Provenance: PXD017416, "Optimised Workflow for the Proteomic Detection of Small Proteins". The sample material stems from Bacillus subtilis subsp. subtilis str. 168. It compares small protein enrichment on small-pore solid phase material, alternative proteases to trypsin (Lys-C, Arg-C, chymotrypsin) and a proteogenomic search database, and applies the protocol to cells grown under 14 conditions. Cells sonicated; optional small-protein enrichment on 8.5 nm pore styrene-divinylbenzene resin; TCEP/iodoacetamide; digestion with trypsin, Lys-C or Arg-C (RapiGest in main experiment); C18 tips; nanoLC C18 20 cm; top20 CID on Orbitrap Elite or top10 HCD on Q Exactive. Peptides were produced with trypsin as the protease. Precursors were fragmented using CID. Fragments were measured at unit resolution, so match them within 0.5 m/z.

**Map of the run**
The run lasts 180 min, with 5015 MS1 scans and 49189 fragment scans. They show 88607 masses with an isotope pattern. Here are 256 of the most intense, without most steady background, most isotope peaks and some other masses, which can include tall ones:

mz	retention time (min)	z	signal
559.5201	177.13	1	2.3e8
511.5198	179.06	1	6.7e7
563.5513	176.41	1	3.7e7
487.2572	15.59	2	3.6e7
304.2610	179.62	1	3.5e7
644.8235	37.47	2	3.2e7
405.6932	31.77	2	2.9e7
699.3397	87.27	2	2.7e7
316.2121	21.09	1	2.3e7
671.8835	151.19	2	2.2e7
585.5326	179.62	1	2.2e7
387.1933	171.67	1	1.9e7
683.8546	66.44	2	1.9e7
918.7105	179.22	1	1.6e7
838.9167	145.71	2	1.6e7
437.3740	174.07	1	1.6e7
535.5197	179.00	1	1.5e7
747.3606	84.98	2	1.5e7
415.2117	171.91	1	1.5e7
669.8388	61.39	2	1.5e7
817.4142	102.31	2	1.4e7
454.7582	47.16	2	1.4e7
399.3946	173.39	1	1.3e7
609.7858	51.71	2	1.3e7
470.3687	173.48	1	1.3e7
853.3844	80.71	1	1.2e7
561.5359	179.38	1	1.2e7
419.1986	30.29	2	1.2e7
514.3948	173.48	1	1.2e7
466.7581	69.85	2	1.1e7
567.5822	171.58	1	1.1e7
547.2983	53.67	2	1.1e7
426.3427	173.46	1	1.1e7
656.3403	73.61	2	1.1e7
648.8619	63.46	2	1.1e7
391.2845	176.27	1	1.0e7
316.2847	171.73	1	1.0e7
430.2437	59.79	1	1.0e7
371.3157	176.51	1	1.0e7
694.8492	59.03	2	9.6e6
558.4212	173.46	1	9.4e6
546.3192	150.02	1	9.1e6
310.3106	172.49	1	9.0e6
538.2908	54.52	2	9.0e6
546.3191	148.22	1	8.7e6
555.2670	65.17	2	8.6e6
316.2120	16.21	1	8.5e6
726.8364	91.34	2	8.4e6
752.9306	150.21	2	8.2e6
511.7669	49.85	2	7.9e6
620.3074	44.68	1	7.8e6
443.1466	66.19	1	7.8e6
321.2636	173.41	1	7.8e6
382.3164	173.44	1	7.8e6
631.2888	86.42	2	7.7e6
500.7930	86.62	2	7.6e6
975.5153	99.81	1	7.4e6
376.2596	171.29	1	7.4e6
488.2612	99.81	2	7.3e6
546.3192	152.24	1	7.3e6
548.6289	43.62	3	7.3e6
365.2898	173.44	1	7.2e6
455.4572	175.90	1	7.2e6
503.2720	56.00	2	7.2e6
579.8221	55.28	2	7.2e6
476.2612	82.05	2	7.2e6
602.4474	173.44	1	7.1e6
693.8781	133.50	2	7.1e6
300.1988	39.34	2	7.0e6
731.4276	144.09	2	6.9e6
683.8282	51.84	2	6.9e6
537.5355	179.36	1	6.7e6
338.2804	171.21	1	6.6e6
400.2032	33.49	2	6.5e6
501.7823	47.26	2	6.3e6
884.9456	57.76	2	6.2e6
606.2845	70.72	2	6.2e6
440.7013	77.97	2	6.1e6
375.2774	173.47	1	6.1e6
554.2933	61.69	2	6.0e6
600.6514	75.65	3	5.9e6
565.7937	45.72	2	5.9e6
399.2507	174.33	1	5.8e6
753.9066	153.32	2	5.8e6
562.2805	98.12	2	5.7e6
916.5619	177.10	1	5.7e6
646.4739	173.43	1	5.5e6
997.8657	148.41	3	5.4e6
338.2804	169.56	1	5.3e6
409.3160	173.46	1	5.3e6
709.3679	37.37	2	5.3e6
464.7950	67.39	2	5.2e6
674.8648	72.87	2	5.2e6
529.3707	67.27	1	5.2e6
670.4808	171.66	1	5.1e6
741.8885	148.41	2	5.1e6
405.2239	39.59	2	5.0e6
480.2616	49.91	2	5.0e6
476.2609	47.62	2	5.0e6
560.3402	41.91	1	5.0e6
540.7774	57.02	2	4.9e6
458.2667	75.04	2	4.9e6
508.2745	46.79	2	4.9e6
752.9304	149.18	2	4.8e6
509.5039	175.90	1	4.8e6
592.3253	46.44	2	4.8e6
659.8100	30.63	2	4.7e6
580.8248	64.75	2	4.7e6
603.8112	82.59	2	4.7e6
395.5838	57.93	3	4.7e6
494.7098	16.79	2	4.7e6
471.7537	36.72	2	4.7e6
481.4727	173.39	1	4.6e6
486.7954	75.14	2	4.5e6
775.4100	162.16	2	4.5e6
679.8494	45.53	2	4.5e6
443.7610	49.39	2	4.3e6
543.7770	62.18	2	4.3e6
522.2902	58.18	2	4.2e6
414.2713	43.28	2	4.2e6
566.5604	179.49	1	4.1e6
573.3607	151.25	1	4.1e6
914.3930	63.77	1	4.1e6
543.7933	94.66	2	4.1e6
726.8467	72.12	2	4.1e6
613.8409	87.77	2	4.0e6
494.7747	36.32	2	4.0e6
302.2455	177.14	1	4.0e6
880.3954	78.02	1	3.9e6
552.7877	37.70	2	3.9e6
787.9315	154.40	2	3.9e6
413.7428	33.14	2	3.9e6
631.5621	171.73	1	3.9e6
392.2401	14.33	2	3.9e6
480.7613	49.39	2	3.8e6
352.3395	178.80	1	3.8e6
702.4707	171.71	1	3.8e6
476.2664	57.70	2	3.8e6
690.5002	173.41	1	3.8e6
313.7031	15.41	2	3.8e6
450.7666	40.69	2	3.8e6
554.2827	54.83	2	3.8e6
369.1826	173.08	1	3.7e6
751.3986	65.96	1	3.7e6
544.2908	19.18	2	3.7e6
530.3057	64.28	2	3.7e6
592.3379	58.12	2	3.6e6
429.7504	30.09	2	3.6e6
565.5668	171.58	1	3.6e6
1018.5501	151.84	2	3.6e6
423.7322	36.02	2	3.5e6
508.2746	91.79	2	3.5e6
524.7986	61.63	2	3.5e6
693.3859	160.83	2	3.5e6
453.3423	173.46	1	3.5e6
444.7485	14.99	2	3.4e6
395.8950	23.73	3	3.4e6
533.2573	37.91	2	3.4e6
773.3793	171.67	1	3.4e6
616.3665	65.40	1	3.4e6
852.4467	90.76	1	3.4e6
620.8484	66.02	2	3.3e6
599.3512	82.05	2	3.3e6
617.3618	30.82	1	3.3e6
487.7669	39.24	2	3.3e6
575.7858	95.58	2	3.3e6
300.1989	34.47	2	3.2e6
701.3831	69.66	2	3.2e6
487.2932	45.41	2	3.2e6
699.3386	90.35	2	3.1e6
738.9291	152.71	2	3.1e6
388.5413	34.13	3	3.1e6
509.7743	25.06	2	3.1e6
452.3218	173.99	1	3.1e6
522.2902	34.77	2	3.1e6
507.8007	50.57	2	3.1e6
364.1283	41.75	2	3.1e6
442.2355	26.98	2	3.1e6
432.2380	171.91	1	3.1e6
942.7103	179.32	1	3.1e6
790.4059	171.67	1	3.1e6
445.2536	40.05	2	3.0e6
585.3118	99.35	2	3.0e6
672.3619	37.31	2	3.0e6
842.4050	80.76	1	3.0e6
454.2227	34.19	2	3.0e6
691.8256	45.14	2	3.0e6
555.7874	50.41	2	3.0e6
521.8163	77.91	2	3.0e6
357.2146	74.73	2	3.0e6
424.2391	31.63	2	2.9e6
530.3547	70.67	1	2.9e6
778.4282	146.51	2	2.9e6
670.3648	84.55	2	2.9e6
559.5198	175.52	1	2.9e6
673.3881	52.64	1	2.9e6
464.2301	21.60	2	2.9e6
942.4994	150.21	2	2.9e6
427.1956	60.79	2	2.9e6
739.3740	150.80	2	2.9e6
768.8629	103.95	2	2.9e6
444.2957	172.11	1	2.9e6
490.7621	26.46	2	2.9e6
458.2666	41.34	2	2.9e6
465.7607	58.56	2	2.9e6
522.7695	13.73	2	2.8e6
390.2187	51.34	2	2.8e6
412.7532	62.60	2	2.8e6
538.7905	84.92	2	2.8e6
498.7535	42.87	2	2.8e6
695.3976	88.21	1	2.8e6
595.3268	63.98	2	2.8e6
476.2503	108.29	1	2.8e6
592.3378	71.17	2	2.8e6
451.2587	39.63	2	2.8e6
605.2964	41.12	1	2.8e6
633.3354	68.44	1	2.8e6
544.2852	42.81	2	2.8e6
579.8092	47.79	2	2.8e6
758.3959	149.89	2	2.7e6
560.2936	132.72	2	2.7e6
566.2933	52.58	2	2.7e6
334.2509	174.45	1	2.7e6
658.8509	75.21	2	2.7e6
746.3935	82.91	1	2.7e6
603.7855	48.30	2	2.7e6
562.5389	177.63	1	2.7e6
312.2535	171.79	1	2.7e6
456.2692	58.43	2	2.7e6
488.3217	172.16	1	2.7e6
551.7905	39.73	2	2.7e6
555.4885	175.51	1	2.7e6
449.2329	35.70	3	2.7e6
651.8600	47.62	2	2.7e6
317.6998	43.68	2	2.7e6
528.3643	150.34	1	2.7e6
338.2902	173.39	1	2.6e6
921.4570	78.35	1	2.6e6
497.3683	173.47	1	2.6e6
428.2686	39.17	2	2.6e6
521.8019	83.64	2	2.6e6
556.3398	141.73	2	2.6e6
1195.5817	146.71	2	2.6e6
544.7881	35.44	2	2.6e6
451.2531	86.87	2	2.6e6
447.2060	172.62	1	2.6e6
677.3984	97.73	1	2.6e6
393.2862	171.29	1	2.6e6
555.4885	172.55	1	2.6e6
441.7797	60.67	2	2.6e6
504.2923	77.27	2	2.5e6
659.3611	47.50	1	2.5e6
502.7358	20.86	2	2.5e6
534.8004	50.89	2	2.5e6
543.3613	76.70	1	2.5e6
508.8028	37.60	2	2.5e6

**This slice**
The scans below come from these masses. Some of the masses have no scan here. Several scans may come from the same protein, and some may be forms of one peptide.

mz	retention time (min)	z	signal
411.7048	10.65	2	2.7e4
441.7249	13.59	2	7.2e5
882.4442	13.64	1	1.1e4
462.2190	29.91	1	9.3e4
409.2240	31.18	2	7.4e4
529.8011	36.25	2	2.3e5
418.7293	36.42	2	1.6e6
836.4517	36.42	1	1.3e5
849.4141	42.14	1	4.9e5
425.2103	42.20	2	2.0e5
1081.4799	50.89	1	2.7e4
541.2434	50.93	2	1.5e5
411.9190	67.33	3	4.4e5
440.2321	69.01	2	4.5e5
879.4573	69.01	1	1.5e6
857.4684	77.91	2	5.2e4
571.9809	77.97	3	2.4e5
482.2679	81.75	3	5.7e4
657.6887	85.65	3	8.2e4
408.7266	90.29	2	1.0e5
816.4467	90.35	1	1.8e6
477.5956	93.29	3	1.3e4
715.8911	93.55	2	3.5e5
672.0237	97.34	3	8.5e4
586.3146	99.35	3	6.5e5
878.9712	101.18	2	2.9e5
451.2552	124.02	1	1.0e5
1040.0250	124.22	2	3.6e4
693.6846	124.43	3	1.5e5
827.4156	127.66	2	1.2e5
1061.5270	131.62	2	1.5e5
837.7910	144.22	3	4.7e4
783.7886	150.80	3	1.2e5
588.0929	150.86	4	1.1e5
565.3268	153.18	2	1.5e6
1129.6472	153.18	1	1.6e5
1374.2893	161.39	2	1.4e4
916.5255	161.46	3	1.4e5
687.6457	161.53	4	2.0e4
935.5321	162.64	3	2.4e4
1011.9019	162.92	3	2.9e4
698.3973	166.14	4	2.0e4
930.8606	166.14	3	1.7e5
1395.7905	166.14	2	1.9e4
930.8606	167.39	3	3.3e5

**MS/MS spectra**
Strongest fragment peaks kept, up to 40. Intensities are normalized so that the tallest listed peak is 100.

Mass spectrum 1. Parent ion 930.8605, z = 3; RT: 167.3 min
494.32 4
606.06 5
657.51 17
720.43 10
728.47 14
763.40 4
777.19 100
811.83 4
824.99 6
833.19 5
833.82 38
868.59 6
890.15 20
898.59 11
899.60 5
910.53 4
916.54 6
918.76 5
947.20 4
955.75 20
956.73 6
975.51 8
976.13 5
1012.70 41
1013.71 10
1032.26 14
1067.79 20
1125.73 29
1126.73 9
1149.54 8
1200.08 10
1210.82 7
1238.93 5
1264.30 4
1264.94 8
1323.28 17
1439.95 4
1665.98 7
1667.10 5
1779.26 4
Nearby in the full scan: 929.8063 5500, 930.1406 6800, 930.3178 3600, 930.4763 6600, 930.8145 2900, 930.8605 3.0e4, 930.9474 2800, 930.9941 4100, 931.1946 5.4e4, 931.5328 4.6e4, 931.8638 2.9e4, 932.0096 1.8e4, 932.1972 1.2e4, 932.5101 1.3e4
Fragment matches: 494.32 [y4]; 606.06 [b11^2]; 657.51 [y5]; 720.43 [b13^2]; 728.47 [y6]; 777.19 [b14^2]; 833.82 [b15^2]; 868.59 [b8]; 890.15 [b16^2]; 898.59 [y8]; 899.60 [y8 iso1]; 918.76 [b17^2]; 947.20 [b18^2]; 955.75 [y9]; 956.73 [y9 iso1]; 975.51 [b19^2]; 1012.70 [y10]; 1013.71 [y10 iso1]; 1032.26 [b20^2]; 1067.79 [b21^2]; 1125.73 [y11]; 1126.73 [y11 iso1]; 1149.54 [b22^2]; 1200.08 [b23^2]; 1210.82 [b11]; 1238.93 [y12]; 1264.30 [b24-H2O^2]; 1439.95 [b13]; 1665.98 [b15]; 1667.10 [b15 iso1]; 1779.26 [b16]
ID: [Carbamyl]-IGVIESLLDKVDNLIIGGGLAYTFVK
P(correct): 30%
Not ruled out: IGVIESLLDK[Carbamyl]VDNLIIGGGLAYTFVK - 20%
Protein: Phosphoglycerate kinase (pgk, P40924), if the peptide is right

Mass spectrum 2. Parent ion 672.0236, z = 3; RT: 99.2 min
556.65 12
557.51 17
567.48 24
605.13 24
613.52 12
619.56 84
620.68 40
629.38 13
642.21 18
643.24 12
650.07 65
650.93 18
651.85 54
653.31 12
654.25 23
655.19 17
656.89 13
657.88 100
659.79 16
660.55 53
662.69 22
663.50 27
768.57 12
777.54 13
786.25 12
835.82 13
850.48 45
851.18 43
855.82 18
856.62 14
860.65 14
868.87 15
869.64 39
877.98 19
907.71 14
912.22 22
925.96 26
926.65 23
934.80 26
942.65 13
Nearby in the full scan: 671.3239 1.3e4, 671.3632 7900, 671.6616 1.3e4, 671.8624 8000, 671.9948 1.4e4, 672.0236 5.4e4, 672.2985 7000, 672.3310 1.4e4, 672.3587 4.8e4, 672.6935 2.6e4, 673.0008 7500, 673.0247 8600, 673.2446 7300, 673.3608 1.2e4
Fragment matches: 619.56 [y17^3]; 786.25 [y14^2]; 869.64 [y8]; 877.98 [b16^2]
ID: [Carbamyl]-DGEVTDDTRIRAALPTIK
P(correct): 70%
Protein: Phosphoglycerate kinase (pgk, P40924), if the peptide is right

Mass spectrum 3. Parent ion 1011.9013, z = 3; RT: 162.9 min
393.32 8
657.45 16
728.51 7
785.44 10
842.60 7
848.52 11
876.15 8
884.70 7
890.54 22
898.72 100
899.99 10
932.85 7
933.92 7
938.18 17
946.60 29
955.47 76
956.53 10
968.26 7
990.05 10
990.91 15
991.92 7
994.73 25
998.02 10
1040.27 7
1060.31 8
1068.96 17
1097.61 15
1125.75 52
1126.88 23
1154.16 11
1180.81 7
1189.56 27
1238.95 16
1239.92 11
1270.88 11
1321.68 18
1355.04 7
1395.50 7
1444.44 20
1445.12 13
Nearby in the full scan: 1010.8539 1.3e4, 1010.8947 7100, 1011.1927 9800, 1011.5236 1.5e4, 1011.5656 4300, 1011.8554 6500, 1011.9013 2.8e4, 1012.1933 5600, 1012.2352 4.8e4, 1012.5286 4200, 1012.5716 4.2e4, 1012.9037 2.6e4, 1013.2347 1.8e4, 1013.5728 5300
Fragment matches: 393.32 [y3]; 657.45 [y5]; 728.51 [y6]; 842.60 [b8]; 898.72 [y8 or b16^2]; 994.73 [y10-H2O]; 1068.96 [b20^2 or b10]; 1097.61 [b21^2]; 1125.75 [y11]; 1126.88 [y11 iso1]; 1189.56 [b23^2]; 1238.95 [y12]; 1239.92 [y12 iso1]; 1270.88 [b24^2]; 1321.68 [b25^2]; 1355.04 [b12]; 1444.44 [b27^2]
ID: DKIGVIESLLDK[Carbamyl]VDNLIIGGGLAYTFVK
P(correct): 65%
Not ruled out: [Carbamyl]-DKIGVIESLLDKVDNLIIGGGLAYTFVK - 15%; DK[Carbamyl]IGVIESLLDKVDNLIIGGGLAYTFVK - 10%
Protein: Phosphoglycerate kinase (pgk, P40924)

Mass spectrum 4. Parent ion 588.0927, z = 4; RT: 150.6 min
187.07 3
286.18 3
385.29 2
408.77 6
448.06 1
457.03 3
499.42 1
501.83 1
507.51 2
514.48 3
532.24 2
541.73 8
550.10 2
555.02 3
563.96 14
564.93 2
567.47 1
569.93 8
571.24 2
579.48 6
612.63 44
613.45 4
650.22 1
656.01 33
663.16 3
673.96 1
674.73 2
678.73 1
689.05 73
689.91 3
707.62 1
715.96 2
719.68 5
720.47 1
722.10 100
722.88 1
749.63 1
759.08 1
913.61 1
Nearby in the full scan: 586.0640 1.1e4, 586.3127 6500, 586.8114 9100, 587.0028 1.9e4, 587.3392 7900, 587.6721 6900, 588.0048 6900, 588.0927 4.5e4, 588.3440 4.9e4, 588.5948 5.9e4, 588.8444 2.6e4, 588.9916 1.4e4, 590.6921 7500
Fragment matches: 187.07 [b2]; 286.18 [b3]; 408.77 [y12^3]; 457.03 [b8^2]; 563.96 [y11^2 or b10^2]; 569.93 [y16^3]; 612.63 [y12^2 or b11^2]; 656.01 [y18^3]; 663.16 [y13^2]; 689.05 [y19^3]; 719.68 [y14^2]; 722.10 [y20^3]
ID: GEVVEELRLTPVAARLGELLGK
P(correct): 99%
Protein: Phosphoglycerate kinase (pgk, P40924)

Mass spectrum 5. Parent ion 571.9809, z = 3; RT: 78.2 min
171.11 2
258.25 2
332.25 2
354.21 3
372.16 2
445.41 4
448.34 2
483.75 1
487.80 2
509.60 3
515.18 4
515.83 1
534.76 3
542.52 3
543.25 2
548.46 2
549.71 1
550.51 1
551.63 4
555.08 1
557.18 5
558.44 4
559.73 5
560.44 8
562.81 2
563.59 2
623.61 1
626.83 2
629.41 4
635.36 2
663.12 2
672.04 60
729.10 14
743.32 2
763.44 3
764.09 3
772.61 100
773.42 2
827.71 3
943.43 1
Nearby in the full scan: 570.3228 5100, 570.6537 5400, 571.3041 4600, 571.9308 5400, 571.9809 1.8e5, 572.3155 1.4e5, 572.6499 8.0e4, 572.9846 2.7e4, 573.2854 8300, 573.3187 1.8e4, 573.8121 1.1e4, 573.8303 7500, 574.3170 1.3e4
Fragment matches: 354.21 [b4-H2O]; 372.16 [b4]; 445.41 [y5]; 548.46 [y16^3]; 558.44 [y6]; 629.41 [y7]; 635.36 [b12^2]; 672.04 [y13^2]; 729.10 [y14^2]; 763.44 [y15-H2O^2]; 772.61 [y15^2]
ID: AVSNPDRPFTAIIGGAK
P(correct): 99%
Protein: Phosphoglycerate kinase (pgk, P40924)

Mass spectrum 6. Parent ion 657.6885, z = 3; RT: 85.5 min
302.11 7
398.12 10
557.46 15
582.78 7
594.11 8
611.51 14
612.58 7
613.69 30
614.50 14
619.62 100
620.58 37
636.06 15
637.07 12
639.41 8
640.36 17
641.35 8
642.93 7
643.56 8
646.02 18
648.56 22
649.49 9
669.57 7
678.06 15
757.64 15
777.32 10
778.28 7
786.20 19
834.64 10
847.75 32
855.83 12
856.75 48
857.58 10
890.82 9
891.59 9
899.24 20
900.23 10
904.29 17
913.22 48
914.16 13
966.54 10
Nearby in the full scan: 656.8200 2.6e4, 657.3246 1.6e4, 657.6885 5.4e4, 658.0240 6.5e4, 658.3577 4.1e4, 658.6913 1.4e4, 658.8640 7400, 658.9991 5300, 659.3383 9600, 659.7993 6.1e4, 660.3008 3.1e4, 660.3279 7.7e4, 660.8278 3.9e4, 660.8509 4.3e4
Fragment matches: 302.11 [b3]; 557.46 [y15^3]; 611.51 [y11-H2O^2]; 619.62 [y17^3]; 678.06 [y12^2]; 757.64 [b14^2]; 786.20 [y14^2]; 856.75 [b16^2]; 913.22 [b17^2]
ID: DGEVTDDTRIRAALPTIK
P(correct): 85%
Protein: Phosphoglycerate kinase (pgk, P40924)

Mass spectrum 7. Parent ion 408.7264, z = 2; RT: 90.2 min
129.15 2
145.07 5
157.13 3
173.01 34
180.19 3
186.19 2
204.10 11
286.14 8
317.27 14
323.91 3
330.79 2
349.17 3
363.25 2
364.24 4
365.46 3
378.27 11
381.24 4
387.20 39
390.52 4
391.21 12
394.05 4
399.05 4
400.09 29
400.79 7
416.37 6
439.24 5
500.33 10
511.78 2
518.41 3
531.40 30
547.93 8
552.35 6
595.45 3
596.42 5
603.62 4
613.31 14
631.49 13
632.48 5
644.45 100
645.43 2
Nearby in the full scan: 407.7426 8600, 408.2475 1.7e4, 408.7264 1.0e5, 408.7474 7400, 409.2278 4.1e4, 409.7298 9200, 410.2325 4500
Fragment matches: 129.15 [y1-H2O]; 145.07 [a1]; 173.01 [b1]; 186.19 [y2-H2O]; 204.10 [y2]; 286.14 [b2]; 317.27 [y3]; 400.09 [parent-H2O^2]; 416.37 [y4]; 500.33 [b4]; 531.40 [y5]; 595.45 [b5-H2O]; 613.31 [b5]; 644.45 [y6]; 645.43 [y6 iso1]
ID: [Carbamyl]-ELDVLGK
P(correct): 90%
Protein: Phosphoglycerate kinase (pgk, P40924)

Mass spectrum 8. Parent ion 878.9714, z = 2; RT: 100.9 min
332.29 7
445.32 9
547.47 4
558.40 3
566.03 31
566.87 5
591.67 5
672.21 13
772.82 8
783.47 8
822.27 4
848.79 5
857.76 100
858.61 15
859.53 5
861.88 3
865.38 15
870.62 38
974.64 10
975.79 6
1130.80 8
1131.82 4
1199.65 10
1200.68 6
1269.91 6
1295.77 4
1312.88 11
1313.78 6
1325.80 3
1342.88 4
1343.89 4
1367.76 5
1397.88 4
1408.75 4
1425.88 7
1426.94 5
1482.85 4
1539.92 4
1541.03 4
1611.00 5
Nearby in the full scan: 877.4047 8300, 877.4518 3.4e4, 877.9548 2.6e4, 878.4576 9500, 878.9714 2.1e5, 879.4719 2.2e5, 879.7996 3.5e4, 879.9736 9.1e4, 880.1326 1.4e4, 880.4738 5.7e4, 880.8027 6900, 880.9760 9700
Relative to scan 5, this peptide measures about 43.01 Da heavier. Recurring here: scan 5's y5, y6, y13^2 and y15^2.
Fragment matches: 332.29 [y4]; 445.32 [y5]; 558.40 [y6]; 566.03 [y11^2]; 672.21 [y13^2]; 772.82 [y15^2]; 783.47 [b7]; 822.27 [y16^2]; 974.64 [y10]; 975.79 [y10 iso1]; 1130.80 [y11]; 1131.82 [y11 iso1]; 1199.65 [b11]; 1200.68 [b11 iso1]; 1295.77 [b12-NH3]; 1312.88 [b12]; 1313.78 [b12 iso1]; 1325.80 [y13-NH3]; 1342.88 [y13]; 1343.89 [y13 iso1]; 1397.88 [a13]; 1408.75 [b13-NH3]; 1425.88 [b13]; 1426.94 [b13 iso1]; 1482.85 [b14]; 1539.92 [b15]; 1541.03 [b15 iso1]; 1611.00 [b16]
ID: [Carbamyl]-AVSNPDRPFTAIIGGAK
P(correct): 85%
Protein: Phosphoglycerate kinase (pgk, P40924)

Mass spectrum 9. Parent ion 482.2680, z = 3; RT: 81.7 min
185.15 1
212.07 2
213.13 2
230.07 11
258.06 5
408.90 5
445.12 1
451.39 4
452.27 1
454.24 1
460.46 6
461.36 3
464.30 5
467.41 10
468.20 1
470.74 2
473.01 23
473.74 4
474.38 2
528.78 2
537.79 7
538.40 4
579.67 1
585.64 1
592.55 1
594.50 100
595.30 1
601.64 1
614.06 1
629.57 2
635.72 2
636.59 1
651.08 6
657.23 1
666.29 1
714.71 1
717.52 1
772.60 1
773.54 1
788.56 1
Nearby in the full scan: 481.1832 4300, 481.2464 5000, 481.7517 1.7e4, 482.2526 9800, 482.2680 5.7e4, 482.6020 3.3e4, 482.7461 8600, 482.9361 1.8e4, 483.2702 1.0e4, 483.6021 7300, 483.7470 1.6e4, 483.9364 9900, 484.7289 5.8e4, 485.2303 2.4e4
Fragment matches: 258.06 [b2]; 408.90 [y7^2]; 460.46 [y4]; 464.30 [y8-H2O^2]; 473.01 [y8^2]; 537.79 [y9^2]; 594.50 [y10^2]; 651.08 [y11^2]
ID: [Carbamidomethyl]-SLLEEDKIELAK
P(correct): 80%
Protein: Phosphoglycerate kinase (pgk, P40924), if the peptide is right

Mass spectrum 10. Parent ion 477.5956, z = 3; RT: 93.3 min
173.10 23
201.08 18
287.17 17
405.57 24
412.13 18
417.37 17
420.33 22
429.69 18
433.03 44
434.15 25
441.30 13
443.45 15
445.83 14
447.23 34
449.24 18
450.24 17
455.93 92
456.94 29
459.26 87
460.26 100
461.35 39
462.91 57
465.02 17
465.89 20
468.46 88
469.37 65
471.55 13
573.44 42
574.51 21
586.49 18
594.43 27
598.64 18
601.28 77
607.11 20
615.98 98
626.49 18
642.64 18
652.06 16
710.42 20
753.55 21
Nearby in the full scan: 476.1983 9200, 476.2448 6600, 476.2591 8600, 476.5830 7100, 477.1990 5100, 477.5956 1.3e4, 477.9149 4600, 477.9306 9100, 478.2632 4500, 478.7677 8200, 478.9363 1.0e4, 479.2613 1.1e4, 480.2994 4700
Fragment matches: 173.10 [a2]; 201.08 [b2]; 429.69 [b7^2]; 460.26 [y4]; 461.35 [y4 iso1]; 573.44 [y5]; 574.51 [y5 iso1]; 615.98 [y10^2]
ID: SLLEEDK[Carbamyl]IELAK
P(correct): 80%
Not ruled out: [Carbamyl]-SLLEEDKIELAK - 5%
Protein: Phosphoglycerate kinase (pgk, P40924)

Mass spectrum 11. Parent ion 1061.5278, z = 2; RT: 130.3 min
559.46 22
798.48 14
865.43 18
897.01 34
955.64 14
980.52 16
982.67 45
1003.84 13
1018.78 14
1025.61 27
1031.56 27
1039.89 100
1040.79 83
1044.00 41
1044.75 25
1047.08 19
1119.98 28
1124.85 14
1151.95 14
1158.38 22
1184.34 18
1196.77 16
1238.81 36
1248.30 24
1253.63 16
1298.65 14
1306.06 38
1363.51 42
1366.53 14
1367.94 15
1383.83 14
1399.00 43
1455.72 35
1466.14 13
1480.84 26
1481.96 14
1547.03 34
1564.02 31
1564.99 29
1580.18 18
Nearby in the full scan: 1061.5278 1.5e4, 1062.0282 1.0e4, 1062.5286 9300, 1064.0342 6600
Fragment matches: 559.46 [y5]; 980.52 [b9-H2O]; 982.67 [y17^2]; 1025.61 [y8]; 1124.85 [y9]; 1238.81 [y10]; 1253.63 [b11]; 1367.94 [y11]; 1383.83 [b12-NH3]; 1480.84 [y12]; 1481.96 [y12 iso1]; 1564.02 [b13]; 1564.99 [b13 iso1]; 1580.18 [y13]
ID: [Carbamyl]-DGDVLVLENVRFYPGEEK
P(correct): 50%
Protein: Phosphoglycerate kinase (pgk, P40924), if the peptide is right

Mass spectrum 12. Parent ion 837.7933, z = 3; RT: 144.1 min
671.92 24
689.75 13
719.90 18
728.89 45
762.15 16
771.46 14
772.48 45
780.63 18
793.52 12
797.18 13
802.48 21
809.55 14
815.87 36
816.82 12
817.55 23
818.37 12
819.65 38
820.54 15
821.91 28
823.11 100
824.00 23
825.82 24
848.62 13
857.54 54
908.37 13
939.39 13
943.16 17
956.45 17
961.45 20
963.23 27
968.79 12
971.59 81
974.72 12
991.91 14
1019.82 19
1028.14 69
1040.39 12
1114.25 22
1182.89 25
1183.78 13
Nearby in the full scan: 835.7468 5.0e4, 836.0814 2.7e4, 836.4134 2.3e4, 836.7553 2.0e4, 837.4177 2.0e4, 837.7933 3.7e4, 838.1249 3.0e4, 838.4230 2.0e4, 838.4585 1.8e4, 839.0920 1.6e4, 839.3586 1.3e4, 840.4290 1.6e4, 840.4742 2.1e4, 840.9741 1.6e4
Fragment matches: 671.92 [y13^2]; 728.89 [y14^2]; 772.48 [y15^2]; 821.91 [y16^2]; 857.54 [y17^2]; 943.16 [y18^2]; 971.59 [y19^2]; 974.72 [y10]; 1028.14 [y20^2]
ID: ELDVLGK[Carbamyl]AVSNPDRPFTAIIGGAK
P(correct): 40%
Protein: Phosphoglycerate kinase (pgk, P40924), if the peptide is right

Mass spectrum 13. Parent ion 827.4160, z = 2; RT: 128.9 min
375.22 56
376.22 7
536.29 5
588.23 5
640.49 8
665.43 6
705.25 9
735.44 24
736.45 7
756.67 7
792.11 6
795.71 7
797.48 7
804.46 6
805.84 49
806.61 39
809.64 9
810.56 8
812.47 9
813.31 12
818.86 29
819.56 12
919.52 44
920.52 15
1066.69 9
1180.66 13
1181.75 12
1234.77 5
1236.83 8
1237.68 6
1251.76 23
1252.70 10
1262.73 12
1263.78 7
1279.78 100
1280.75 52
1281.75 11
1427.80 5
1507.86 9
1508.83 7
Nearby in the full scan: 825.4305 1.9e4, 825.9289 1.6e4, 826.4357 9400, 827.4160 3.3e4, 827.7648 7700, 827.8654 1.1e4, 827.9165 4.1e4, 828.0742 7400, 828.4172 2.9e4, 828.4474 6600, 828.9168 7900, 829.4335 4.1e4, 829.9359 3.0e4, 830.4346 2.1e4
Fragment matches: 375.22 [y3]; 376.22 [y3 iso1]; 588.23 [y5]; 640.49 [b10^2]; 705.25 [b5]; 735.44 [y6]; 736.45 [y6 iso1]; 756.67 [y12^2]; 804.46 [b6]; 919.52 [b7]; 920.52 [b7 iso1]; 1066.69 [b8]; 1180.66 [b9]; 1181.75 [b9 iso1]; 1251.76 [a10]; 1262.73 [b10-NH3]; 1263.78 [b10-NH3 iso1]; 1279.78 [b10]; 1280.75 [b10 iso1]; 1507.86 [b12]; 1508.83 [b12 iso1]
ID: [Carbamyl]-VVFC[Carbamidomethyl]RVDFNVPMK
P(correct): 85%
Protein: Phosphoglycerate kinase (pgk, P40924)

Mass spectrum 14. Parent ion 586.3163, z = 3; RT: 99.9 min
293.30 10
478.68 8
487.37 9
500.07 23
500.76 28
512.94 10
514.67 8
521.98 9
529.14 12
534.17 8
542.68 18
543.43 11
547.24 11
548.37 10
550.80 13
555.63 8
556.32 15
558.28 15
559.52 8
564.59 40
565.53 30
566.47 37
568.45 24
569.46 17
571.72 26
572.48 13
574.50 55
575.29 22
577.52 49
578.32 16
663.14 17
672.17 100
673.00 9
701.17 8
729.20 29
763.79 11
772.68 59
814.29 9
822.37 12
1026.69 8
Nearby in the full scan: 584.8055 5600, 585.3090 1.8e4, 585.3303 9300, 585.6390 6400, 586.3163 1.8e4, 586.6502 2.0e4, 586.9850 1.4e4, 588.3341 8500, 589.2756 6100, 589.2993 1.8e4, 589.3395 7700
Same neutral mass as scan 8, in a different charge state. The peaks in common include scan 8's y6, y13^2, y15^2 and y16^2.
Fragment matches: 478.68 [y10-H2O^2]; 514.67 [b9^2]; 555.63 [b10-H2O^2]; 558.28 [y6]; 564.59 [b10^2]; 672.17 [y13^2]; 729.20 [y14^2]; 772.68 [y15^2]; 822.37 [y16^2]
ID: [Carbamyl]-AVSNPDRPFTAIIGGAK
P(correct): 85%
Protein: Phosphoglycerate kinase (pgk, P40924)

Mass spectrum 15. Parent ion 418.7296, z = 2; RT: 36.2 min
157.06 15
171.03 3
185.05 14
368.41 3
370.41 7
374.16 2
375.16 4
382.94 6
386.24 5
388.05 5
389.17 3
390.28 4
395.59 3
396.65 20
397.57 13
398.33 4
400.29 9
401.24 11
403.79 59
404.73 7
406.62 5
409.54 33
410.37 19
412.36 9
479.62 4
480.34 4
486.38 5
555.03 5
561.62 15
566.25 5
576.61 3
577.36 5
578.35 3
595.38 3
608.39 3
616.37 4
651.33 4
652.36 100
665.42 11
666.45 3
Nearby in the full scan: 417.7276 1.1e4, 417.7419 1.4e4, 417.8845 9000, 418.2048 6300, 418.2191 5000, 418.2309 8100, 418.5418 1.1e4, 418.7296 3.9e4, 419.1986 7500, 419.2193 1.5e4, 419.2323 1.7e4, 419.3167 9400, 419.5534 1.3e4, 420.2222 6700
Fragment matches: 157.06 [a2]; 185.05 [b2]; 409.54 [parent-H2O^2]; 577.36 [y5-H2O]; 595.38 [y5]; 652.36 [y6]
ID: ALGYEVGK
P(correct): 95%
Protein: Phosphoglycerate kinase (pgk, P40924)

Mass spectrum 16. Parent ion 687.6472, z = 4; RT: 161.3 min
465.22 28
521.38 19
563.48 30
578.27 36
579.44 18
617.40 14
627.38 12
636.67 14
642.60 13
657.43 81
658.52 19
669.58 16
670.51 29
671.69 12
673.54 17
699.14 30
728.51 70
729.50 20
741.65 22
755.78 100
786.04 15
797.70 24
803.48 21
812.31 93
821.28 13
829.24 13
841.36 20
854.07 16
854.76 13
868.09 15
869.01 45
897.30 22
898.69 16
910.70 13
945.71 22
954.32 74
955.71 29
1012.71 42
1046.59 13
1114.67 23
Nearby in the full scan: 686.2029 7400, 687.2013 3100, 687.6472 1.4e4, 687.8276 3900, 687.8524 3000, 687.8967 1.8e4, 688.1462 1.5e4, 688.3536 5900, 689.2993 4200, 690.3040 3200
Fragment matches: 563.48 [y11^2]; 657.43 [y5]; 658.52 [y5 iso1]; 699.14 [b13^2]; 728.51 [y6]; 729.50 [y6 iso1]; 755.78 [b14^2]; 812.31 [b15^2]; 869.01 [b16^2]; 897.30 [b17^2]; 898.69 [y8]; 954.32 [b19^2]; 955.71 [y9]; 1012.71 [y10]; 1046.59 [b21^2]
ID: IGVIESLLDKVDNLIIGGGLAYTFVK
P(correct): 90%
Protein: Phosphoglycerate kinase (pgk, P40924)

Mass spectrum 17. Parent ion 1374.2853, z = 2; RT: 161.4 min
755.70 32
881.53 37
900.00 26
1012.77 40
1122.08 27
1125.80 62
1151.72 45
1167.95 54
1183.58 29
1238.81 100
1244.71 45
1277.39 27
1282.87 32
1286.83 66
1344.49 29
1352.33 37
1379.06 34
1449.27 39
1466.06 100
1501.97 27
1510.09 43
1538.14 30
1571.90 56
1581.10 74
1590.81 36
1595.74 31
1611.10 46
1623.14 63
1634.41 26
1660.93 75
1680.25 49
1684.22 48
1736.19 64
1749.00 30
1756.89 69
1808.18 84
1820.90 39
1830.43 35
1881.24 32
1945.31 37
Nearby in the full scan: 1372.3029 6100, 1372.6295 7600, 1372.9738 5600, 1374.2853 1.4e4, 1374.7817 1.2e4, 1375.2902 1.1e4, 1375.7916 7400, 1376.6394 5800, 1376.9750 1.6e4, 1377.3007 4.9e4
Fragment matches: 755.70 [b14^2]; 1012.77 [y10]; 1125.80 [y11]; 1167.95 [b11]; 1183.58 [y22^2]; 1238.81 [y12]; 1282.87 [b12]; 1466.06 [y14]; 1510.09 [b14]; 1581.10 [y15]; 1623.14 [b15]; 1680.25 [y16]; 1736.19 [b16]; 1808.18 [y17]
ID: IGVIESLLDKVDNLIIGGGLAYTFVK
P(correct): 90%
Protein: Phosphoglycerate kinase (pgk, P40924)

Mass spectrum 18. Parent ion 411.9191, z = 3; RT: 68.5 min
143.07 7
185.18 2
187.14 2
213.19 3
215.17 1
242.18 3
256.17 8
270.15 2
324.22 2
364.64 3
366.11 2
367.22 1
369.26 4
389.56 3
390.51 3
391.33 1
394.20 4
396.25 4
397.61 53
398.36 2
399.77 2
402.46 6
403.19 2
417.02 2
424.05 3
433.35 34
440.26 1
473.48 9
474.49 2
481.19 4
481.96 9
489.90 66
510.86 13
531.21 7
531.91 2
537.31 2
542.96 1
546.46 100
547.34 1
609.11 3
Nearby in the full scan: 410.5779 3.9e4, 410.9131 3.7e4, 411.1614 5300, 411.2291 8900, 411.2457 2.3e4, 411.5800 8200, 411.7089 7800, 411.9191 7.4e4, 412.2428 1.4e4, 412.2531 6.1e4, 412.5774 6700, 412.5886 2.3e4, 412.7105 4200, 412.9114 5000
Fragment matches: 143.07 [b1]; 256.17 [b2]; 369.26 [b3]; 397.61 [y7^2]; 433.35 [y8^2]; 489.90 [y9^2]; 546.46 [y10^2]
ID: [Carbamyl]-VLLASHLGRPK
P(correct): 85%
Protein: Phosphoglycerate kinase (pgk, P40924)

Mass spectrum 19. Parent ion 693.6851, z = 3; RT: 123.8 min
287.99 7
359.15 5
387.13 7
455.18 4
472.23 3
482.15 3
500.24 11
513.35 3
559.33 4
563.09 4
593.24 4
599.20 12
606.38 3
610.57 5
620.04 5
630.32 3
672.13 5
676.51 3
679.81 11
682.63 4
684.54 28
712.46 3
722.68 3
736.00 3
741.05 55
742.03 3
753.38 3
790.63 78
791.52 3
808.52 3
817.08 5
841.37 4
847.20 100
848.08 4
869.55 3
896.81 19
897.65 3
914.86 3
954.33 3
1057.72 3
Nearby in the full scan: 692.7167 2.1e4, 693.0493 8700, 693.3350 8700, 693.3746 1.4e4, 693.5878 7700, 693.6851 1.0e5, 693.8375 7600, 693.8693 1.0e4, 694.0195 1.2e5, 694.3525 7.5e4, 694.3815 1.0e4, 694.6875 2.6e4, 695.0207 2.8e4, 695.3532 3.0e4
Fragment matches: 287.99 [b3]; 359.15 [a4]; 472.23 [a5]; 482.15 [b5-H2O]; 500.24 [b5]; 513.35 [y8^2]; 559.33 [y5]; 599.20 [b6]; 679.81 [b12^2]; 684.54 [y11^2]; 712.46 [b7]; 741.05 [y12^2]; 790.63 [y13^2]; 841.37 [b8]; 847.20 [y14^2]; 896.81 [y15^2]
ID: DGDVLVLENVRFYPGEEK
P(correct): 99%
Protein: Phosphoglycerate kinase (pgk, P40924)

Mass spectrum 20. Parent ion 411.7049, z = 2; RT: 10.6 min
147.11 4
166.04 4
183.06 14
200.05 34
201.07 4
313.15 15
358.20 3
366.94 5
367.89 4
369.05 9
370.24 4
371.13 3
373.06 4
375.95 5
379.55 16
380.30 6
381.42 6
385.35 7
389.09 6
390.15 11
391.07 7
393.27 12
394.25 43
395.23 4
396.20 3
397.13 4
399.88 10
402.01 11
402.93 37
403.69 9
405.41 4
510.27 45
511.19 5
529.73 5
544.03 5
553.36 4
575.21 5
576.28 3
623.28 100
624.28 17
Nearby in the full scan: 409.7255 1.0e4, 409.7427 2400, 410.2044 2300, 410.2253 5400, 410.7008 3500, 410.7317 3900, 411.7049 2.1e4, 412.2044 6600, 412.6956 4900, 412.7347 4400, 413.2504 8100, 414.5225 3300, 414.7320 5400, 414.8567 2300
Fragment matches: 147.11 [y1]; 183.06 [b2-NH3]; 200.05 [b2]; 313.15 [b3]; 402.93 [parent-H2O^2]; 510.27 [y4]; 623.28 [y5]; 624.28 [y5 iso1]
ID: AQISEM[Oxidation]K
P(correct): 99%
Protein: Phosphoglycerate kinase (pgk, P40924)

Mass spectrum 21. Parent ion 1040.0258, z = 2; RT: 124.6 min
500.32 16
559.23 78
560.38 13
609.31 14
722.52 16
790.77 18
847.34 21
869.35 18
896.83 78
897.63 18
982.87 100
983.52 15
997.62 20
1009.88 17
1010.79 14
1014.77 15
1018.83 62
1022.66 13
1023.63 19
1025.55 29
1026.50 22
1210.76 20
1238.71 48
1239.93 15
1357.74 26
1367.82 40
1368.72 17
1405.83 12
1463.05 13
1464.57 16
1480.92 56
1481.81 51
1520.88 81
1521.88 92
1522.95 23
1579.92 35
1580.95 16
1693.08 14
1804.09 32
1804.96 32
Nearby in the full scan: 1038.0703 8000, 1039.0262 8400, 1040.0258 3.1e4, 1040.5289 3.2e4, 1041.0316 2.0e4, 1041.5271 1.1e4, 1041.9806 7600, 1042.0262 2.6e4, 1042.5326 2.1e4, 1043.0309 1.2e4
The same neutral mass as scan 19, at another charge. Recurring here: scan 19's b5, y5, y13^2, y14^2 and y15^2.
Fragment matches: 500.32 [b5]; 559.23 [y5]; 560.38 [y5 iso1]; 722.52 [y6]; 790.77 [y13^2]; 847.34 [y14^2]; 869.35 [y7]; 896.83 [y15^2]; 982.87 [y17^2]; 1025.55 [y8]; 1026.50 [y8 iso1]; 1210.76 [b11]; 1238.71 [y10]; 1357.74 [b12]; 1367.82 [y11]; 1368.72 [y11 iso1]; 1480.92 [y12]; 1481.81 [y12 iso1]; 1520.88 [b13]; 1521.88 [b13 iso1]; 1579.92 [y13]; 1580.95 [y13 iso1]; 1693.08 [y14]; 1804.09 [b16]; 1804.96 [b16 iso1]
ID: DGDVLVLENVRFYPGEEK
P(correct): 99%
Protein: Phosphoglycerate kinase (pgk, P40924)

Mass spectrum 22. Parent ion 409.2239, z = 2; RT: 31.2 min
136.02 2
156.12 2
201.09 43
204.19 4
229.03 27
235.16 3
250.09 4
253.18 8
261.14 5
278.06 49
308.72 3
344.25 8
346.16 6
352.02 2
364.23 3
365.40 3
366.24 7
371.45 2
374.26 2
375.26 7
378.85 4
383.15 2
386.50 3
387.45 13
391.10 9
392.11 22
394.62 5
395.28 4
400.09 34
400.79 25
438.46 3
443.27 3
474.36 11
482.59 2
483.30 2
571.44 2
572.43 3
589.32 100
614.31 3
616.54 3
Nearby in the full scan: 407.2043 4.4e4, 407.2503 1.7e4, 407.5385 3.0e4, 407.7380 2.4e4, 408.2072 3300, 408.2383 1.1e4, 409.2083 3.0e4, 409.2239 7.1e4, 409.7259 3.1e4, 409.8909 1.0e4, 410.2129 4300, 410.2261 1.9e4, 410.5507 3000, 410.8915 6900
Fragment matches: 201.09 [a2]; 204.19 [y2]; 229.03 [b2]; 344.25 [b3]; 375.26 [y3]; 400.09 [parent-H2O^2]; 443.27 [b4]; 474.36 [y4]; 571.44 [y5-H2O]; 572.43 [y5-NH3]; 589.32 [y5]; 614.31 [b5]
ID: DIDVK[Carbamyl]GK
P(correct): 90%
Protein: Phosphoglycerate kinase (pgk, P40924)

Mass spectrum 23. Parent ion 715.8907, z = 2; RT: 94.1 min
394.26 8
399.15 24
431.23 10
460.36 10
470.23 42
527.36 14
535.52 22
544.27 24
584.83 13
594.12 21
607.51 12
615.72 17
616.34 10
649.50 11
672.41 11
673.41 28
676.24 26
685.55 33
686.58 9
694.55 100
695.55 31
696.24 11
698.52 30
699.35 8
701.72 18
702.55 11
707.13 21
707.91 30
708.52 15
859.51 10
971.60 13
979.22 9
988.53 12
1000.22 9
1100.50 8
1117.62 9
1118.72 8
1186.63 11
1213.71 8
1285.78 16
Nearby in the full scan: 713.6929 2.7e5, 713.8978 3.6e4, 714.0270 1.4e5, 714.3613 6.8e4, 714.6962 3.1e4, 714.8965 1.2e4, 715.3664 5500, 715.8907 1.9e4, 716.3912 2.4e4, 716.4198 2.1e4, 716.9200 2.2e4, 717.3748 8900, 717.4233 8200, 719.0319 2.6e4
Fragment matches: no assignments
ID: no confident match

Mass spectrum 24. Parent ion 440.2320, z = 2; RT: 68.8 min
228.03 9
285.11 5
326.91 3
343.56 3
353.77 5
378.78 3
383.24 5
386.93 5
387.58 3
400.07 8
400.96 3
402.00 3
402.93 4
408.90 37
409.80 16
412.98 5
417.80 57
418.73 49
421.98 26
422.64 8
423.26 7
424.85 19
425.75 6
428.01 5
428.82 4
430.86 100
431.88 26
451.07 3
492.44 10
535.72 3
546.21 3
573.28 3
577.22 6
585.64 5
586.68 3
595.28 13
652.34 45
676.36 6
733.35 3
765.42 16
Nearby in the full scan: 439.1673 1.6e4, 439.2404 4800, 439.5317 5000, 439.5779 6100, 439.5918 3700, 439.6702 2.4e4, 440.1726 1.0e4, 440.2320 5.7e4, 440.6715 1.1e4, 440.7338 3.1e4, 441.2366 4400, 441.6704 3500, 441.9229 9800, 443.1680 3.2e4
Compared with scan 15, the neutral mass is about 43.00 Da heavier. Shared peaks include that scan's y5 and y6. Moved by the same mass: that scan's b2 to 228.03.
Fragment matches: 228.03 [b2]; 285.11 [b3]; 383.24 [y7^2]; 430.86 [parent-H2O^2]; 595.28 [y5]; 652.34 [y6]; 676.36 [b6]; 733.35 [b7]; 765.42 [y7]
ID: [Carbamyl]-ALGYEVGK
P(correct): 85%
Protein: Phosphoglycerate kinase (pgk, P40924)

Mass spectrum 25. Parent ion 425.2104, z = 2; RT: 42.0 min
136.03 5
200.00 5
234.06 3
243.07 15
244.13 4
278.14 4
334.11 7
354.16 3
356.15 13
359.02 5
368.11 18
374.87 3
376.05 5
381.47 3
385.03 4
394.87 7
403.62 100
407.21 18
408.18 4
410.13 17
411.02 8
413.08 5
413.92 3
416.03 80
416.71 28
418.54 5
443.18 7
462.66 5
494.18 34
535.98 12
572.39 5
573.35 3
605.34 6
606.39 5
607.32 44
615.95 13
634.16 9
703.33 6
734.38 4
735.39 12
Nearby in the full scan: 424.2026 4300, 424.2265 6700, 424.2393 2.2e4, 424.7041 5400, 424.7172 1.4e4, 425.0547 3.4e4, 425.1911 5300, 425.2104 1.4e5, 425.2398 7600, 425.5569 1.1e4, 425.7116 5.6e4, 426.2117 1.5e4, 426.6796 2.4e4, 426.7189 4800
Fragment matches: 243.07 [b2]; 278.14 [y2]; 356.15 [b3]; 368.11 [y6^2]; 407.21 [y3]; 408.18 [y3 iso1]; 416.03 [parent-H2O^2]; 443.18 [b4]; 494.18 [y4]; 572.39 [b5]; 607.32 [y5]; 703.33 [b6]; 735.39 [y6]
ID: [Carbamyl]-AQISEMK
P(correct): 90%
Protein: Phosphoglycerate kinase (pgk, P40924)

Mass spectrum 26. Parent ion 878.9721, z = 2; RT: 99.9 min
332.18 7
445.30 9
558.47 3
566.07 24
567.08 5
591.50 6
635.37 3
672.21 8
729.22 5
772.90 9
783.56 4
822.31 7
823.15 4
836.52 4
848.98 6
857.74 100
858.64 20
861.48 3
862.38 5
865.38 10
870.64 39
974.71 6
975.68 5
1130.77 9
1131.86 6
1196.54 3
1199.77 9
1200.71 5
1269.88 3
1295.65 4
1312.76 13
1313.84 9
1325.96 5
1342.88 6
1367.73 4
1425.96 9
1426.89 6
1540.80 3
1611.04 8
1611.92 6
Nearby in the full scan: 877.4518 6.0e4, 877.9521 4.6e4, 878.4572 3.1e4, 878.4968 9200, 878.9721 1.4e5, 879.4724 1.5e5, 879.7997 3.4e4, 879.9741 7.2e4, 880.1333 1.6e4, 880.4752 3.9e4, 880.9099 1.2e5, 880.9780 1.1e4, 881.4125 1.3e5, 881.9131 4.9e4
The same precursor as scan 8. Recurring here: scan 8's y6, y10, y11, y11^2, y13, y13^2, y15^2 and y16^2.
Fragment matches: 332.18 [y4]; 445.30 [y5]; 558.47 [y6]; 566.07 [y11^2]; 672.21 [y13^2]; 729.22 [y14^2]; 772.90 [y15^2]; 783.56 [b7]; 822.31 [y16^2]; 862.38 [b8-H2O]; 974.71 [y10]; 1130.77 [y11]; 1131.86 [y11 iso1]; 1199.77 [b11]; 1200.71 [b11 iso1]; 1295.65 [b12-NH3]; 1312.76 [b12]; 1313.84 [b12 iso1]; 1325.96 [y13-NH3]; 1342.88 [y13]; 1425.96 [b13]; 1426.89 [b13 iso1]; 1611.04 [b16]; 1611.92 [b16 iso1]
ID: [Carbamyl]-AVSNPDRPFTAIIGGAK
P(correct): 85%
Protein: Phosphoglycerate kinase (pgk, P40924)

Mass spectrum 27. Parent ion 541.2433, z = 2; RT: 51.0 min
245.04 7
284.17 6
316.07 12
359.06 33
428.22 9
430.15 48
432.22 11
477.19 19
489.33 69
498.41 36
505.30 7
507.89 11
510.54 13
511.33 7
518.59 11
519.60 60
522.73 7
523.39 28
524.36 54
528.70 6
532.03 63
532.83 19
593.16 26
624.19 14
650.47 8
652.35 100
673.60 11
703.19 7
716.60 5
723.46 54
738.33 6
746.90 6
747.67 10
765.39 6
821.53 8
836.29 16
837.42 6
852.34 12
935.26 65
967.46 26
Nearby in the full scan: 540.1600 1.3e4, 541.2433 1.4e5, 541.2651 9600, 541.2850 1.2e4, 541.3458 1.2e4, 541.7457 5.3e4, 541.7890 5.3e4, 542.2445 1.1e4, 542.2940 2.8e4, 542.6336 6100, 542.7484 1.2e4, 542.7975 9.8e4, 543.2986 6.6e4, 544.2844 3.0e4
Fragment matches: 245.04 [y5^2]; 359.06 [b3]; 430.15 [b4]; 432.22 [y4]; 489.33 [y5]; 532.03 [parent-H2O^2]; 593.16 [b5]; 650.47 [b6]; 652.35 [y6]; 723.46 [y7]; 765.39 [b7]; 836.29 [b8]; 837.42 [b8 iso1]; 852.34 [y8]; 935.26 [b9]; 967.46 [y9]
ID: [Carbamyl]-ADEAYGDAVK
P(correct): 90%
Protein: Phosphoglycerate kinase (pgk, P40924)

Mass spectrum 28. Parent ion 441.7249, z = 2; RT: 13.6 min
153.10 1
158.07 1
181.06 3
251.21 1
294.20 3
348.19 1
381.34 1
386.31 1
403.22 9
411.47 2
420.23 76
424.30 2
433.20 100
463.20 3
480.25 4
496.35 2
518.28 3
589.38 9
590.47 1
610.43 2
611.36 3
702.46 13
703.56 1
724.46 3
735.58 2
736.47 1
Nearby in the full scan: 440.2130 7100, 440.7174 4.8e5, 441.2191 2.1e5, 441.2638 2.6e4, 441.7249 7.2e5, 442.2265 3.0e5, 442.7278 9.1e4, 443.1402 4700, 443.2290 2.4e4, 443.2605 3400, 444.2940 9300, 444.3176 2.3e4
Fragment matches: 181.06 [b1]; 294.20 [b2]; 403.22 [y4]; 433.20 [parent-H2O^2]; 463.20 [b4-NH3]; 480.25 [b4]; 518.28 [y5]; 589.38 [y6]; 590.47 [y6 iso1]; 702.46 [y7]; 703.56 [y7 iso1]
ID: [Carbamyl]-HLADQGAK
P(correct): 90%
Protein: Phosphoglycerate kinase (pgk, P40924)

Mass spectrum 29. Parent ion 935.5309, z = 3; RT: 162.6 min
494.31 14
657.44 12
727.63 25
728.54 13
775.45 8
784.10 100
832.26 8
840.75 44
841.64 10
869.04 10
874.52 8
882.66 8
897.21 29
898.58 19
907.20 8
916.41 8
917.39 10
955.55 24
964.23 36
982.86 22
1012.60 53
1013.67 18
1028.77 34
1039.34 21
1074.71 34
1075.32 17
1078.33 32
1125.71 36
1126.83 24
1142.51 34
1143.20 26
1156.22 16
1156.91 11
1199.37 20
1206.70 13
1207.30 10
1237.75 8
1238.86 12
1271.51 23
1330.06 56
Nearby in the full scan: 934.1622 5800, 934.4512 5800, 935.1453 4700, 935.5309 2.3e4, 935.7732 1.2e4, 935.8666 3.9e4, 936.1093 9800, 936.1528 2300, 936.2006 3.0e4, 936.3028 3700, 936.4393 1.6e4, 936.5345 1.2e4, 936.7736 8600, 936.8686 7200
Fragment matches: no assignments
ID: unidentified

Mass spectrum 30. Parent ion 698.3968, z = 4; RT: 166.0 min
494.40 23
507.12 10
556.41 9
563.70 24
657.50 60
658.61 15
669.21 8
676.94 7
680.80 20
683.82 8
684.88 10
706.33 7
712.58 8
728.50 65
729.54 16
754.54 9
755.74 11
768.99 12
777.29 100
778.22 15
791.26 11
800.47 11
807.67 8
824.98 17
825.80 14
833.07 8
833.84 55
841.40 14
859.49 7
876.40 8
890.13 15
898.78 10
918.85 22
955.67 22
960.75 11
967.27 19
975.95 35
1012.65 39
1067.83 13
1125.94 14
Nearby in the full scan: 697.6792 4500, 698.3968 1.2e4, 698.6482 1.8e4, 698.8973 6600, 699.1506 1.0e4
Relative to scan 16, this peptide measures about 43.00 Da heavier. The peaks in common include scan 16's y5, y6, y9 and y10. Shifted by that mass, divided by the ion's charge: that scan's b14^2 to 777.29, b15^2 to 833.84, b16^2 to 890.13, b17^2 to 918.85, b19^2 to 975.95.
Fragment matches: 494.40 [y4]; 507.12 [y10^2]; 556.41 [b10^2]; 657.50 [y5]; 658.61 [y5 iso1]; 712.58 [b7]; 728.50 [y6]; 729.54 [y6 iso1]; 777.29 [b14^2]; 791.26 [y15^2]; 807.67 [b8-H2O]; 833.84 [b15^2]; 841.40 [y23^3 or y7]; 890.13 [b16^2]; 918.85 [b17^2]; 955.67 [y9]; 975.95 [b19^2]; 1012.65 [y10]; 1067.83 [b21^2]
ID: IGVIESLLDK[Carbamyl]VDNLIIGGGLAYTFVK
P(correct): 85%
Protein: Phosphoglycerate kinase (pgk, P40924)

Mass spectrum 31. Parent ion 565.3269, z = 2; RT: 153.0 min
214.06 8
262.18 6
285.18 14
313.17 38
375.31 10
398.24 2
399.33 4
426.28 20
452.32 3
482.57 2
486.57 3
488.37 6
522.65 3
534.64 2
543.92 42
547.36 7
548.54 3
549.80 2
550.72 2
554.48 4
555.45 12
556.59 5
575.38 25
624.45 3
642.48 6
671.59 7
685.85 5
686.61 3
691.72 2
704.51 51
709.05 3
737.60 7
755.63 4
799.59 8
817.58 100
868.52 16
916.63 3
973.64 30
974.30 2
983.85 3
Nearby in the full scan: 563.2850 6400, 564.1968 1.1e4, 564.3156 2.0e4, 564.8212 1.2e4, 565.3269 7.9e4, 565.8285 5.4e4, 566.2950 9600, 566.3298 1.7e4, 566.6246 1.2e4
Fragment matches: 214.06 [b2]; 262.18 [y2]; 285.18 [a3]; 313.17 [b3]; 375.31 [y3]; 398.24 [a4]; 426.28 [b4]; 488.37 [y4]; 555.45 [b5]; 575.38 [y5]; 624.45 [b6-H2O]; 642.48 [b6]; 704.51 [y6]; 737.60 [b7-H2O]; 755.63 [b7]; 799.59 [y7-H2O]; 817.58 [y7]; 868.52 [b8]; 916.63 [y8]; 973.64 [y9]
ID: [Carbamyl]-IGVIESLLDK
P(correct): 90%
Protein: Phosphoglycerate kinase (pgk, P40924)

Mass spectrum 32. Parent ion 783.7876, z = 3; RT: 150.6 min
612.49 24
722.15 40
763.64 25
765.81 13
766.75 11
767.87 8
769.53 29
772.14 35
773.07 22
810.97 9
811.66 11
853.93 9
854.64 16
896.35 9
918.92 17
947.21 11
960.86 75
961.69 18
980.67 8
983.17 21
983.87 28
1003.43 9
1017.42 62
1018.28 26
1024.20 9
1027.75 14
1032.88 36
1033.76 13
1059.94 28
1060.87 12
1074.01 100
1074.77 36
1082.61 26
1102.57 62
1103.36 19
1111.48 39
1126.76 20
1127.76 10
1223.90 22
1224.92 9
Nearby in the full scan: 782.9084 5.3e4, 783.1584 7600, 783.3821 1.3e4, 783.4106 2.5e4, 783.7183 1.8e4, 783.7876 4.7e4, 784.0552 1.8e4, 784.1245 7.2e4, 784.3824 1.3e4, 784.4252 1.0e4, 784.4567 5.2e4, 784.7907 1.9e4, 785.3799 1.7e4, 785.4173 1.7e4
Fragment matches: 612.49 [b11^2 or y12^2]; 722.15 [y20^3]; 810.97 [b15^2]; 896.35 [b17^2]; 918.92 [y17^2]; 960.86 [b18^2]; 983.17 [y18^2]; 1017.42 [b19^2]; 1027.75 [y10]; 1032.88 [y19^2]; 1074.01 [b20^2]; 1082.61 [y20^2]; 1102.57 [b21^2]; 1126.76 [b10 or y11]; 1223.90 [y12]; 1224.92 [y12 iso1]
ID: GEVVEELRLTPVAARLGELLGK
P(correct): 99%
Protein: Phosphoglycerate kinase (pgk, P40924)

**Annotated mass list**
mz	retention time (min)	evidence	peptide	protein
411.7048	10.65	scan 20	AQISEM[Oxidation]K	pgk
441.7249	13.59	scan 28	[Carbamyl]-HLADQGAK	pgk
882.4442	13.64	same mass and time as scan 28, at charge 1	[Carbamyl]-HLADQGAK	pgk
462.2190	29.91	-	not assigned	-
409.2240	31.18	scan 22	DIDVK[Carbamyl]GK	pgk
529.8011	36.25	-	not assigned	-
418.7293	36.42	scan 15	ALGYEVGK	pgk
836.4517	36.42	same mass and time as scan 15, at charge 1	ALGYEVGK	pgk
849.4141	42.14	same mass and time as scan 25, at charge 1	[Carbamyl]-AQISEMK	pgk
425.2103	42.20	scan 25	[Carbamyl]-AQISEMK	pgk
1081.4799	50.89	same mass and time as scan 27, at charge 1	[Carbamyl]-ADEAYGDAVK	pgk
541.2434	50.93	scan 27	[Carbamyl]-ADEAYGDAVK	pgk
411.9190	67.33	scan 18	[Carbamyl]-VLLASHLGRPK	pgk
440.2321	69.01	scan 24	[Carbamyl]-ALGYEVGK	pgk
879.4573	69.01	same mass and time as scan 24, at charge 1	[Carbamyl]-ALGYEVGK	pgk
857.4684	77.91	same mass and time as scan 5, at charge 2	AVSNPDRPFTAIIGGAK	pgk
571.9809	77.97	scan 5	AVSNPDRPFTAIIGGAK	pgk
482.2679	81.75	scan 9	[Carbamidomethyl]-SLLEEDKIELAK (uncertain)	pgk, if the peptide is right
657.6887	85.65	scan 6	DGEVTDDTRIRAALPTIK	pgk
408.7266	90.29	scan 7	[Carbamyl]-ELDVLGK	pgk
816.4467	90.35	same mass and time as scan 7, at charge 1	[Carbamyl]-ELDVLGK	pgk
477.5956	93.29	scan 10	SLLEEDK[Carbamyl]IELAK (site uncertain)	pgk
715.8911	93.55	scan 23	not assigned	-
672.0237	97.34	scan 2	[Carbamyl]-DGEVTDDTRIRAALPTIK (uncertain)	pgk, if the peptide is right
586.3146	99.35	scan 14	[Carbamyl]-AVSNPDRPFTAIIGGAK	pgk
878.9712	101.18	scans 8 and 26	[Carbamyl]-AVSNPDRPFTAIIGGAK	pgk
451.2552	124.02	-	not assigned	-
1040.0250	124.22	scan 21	DGDVLVLENVRFYPGEEK	pgk
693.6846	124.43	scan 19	DGDVLVLENVRFYPGEEK	pgk
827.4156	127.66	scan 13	[Carbamyl]-VVFC[Carbamidomethyl]RVDFNVPMK	pgk
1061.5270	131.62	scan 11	[Carbamyl]-DGDVLVLENVRFYPGEEK (only a guess)	pgk, if the peptide is right
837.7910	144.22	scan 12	ELDVLGK[Carbamyl]AVSNPDRPFTAIIGGAK (only a guess)	pgk, if the peptide is right
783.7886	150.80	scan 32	GEVVEELRLTPVAARLGELLGK	pgk
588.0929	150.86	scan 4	GEVVEELRLTPVAARLGELLGK	pgk
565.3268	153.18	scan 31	[Carbamyl]-IGVIESLLDK	pgk
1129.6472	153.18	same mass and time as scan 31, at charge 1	[Carbamyl]-IGVIESLLDK	pgk
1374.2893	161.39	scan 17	IGVIESLLDKVDNLIIGGGLAYTFVK	pgk
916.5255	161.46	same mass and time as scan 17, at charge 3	IGVIESLLDKVDNLIIGGGLAYTFVK	pgk
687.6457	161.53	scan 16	IGVIESLLDKVDNLIIGGGLAYTFVK	pgk
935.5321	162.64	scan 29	not assigned	-
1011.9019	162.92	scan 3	DKIGVIESLLDK[Carbamyl]VDNLIIGGGLAYTFVK (site uncertain)	pgk
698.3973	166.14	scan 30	IGVIESLLDK[Carbamyl]VDNLIIGGGLAYTFVK	pgk
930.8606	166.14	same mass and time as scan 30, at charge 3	IGVIESLLDK[Carbamyl]VDNLIIGGGLAYTFVK	pgk
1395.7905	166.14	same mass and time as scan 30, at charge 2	IGVIESLLDK[Carbamyl]VDNLIIGGGLAYTFVK	pgk
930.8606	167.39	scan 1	[Carbamyl]-IGVIESLLDKVDNLIIGGGLAYTFVK (only a guess)	pgk, if the peptide is right

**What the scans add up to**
- Scans 3, 4, 5, 6, 7, 8, 10, 13, 14, 15, 16, 17, 18, 19, 20, 21, 22, 24, 25, 26, 27, 28, 30, 31 and 32: 16 peptides of Phosphoglycerate kinase (pgk, P40924). These scans cover residues 8-86, 91-125, 174-197 and 200-247 of its 394 residues. Scans 1, 2, 9, 11 and 12 may belong here too.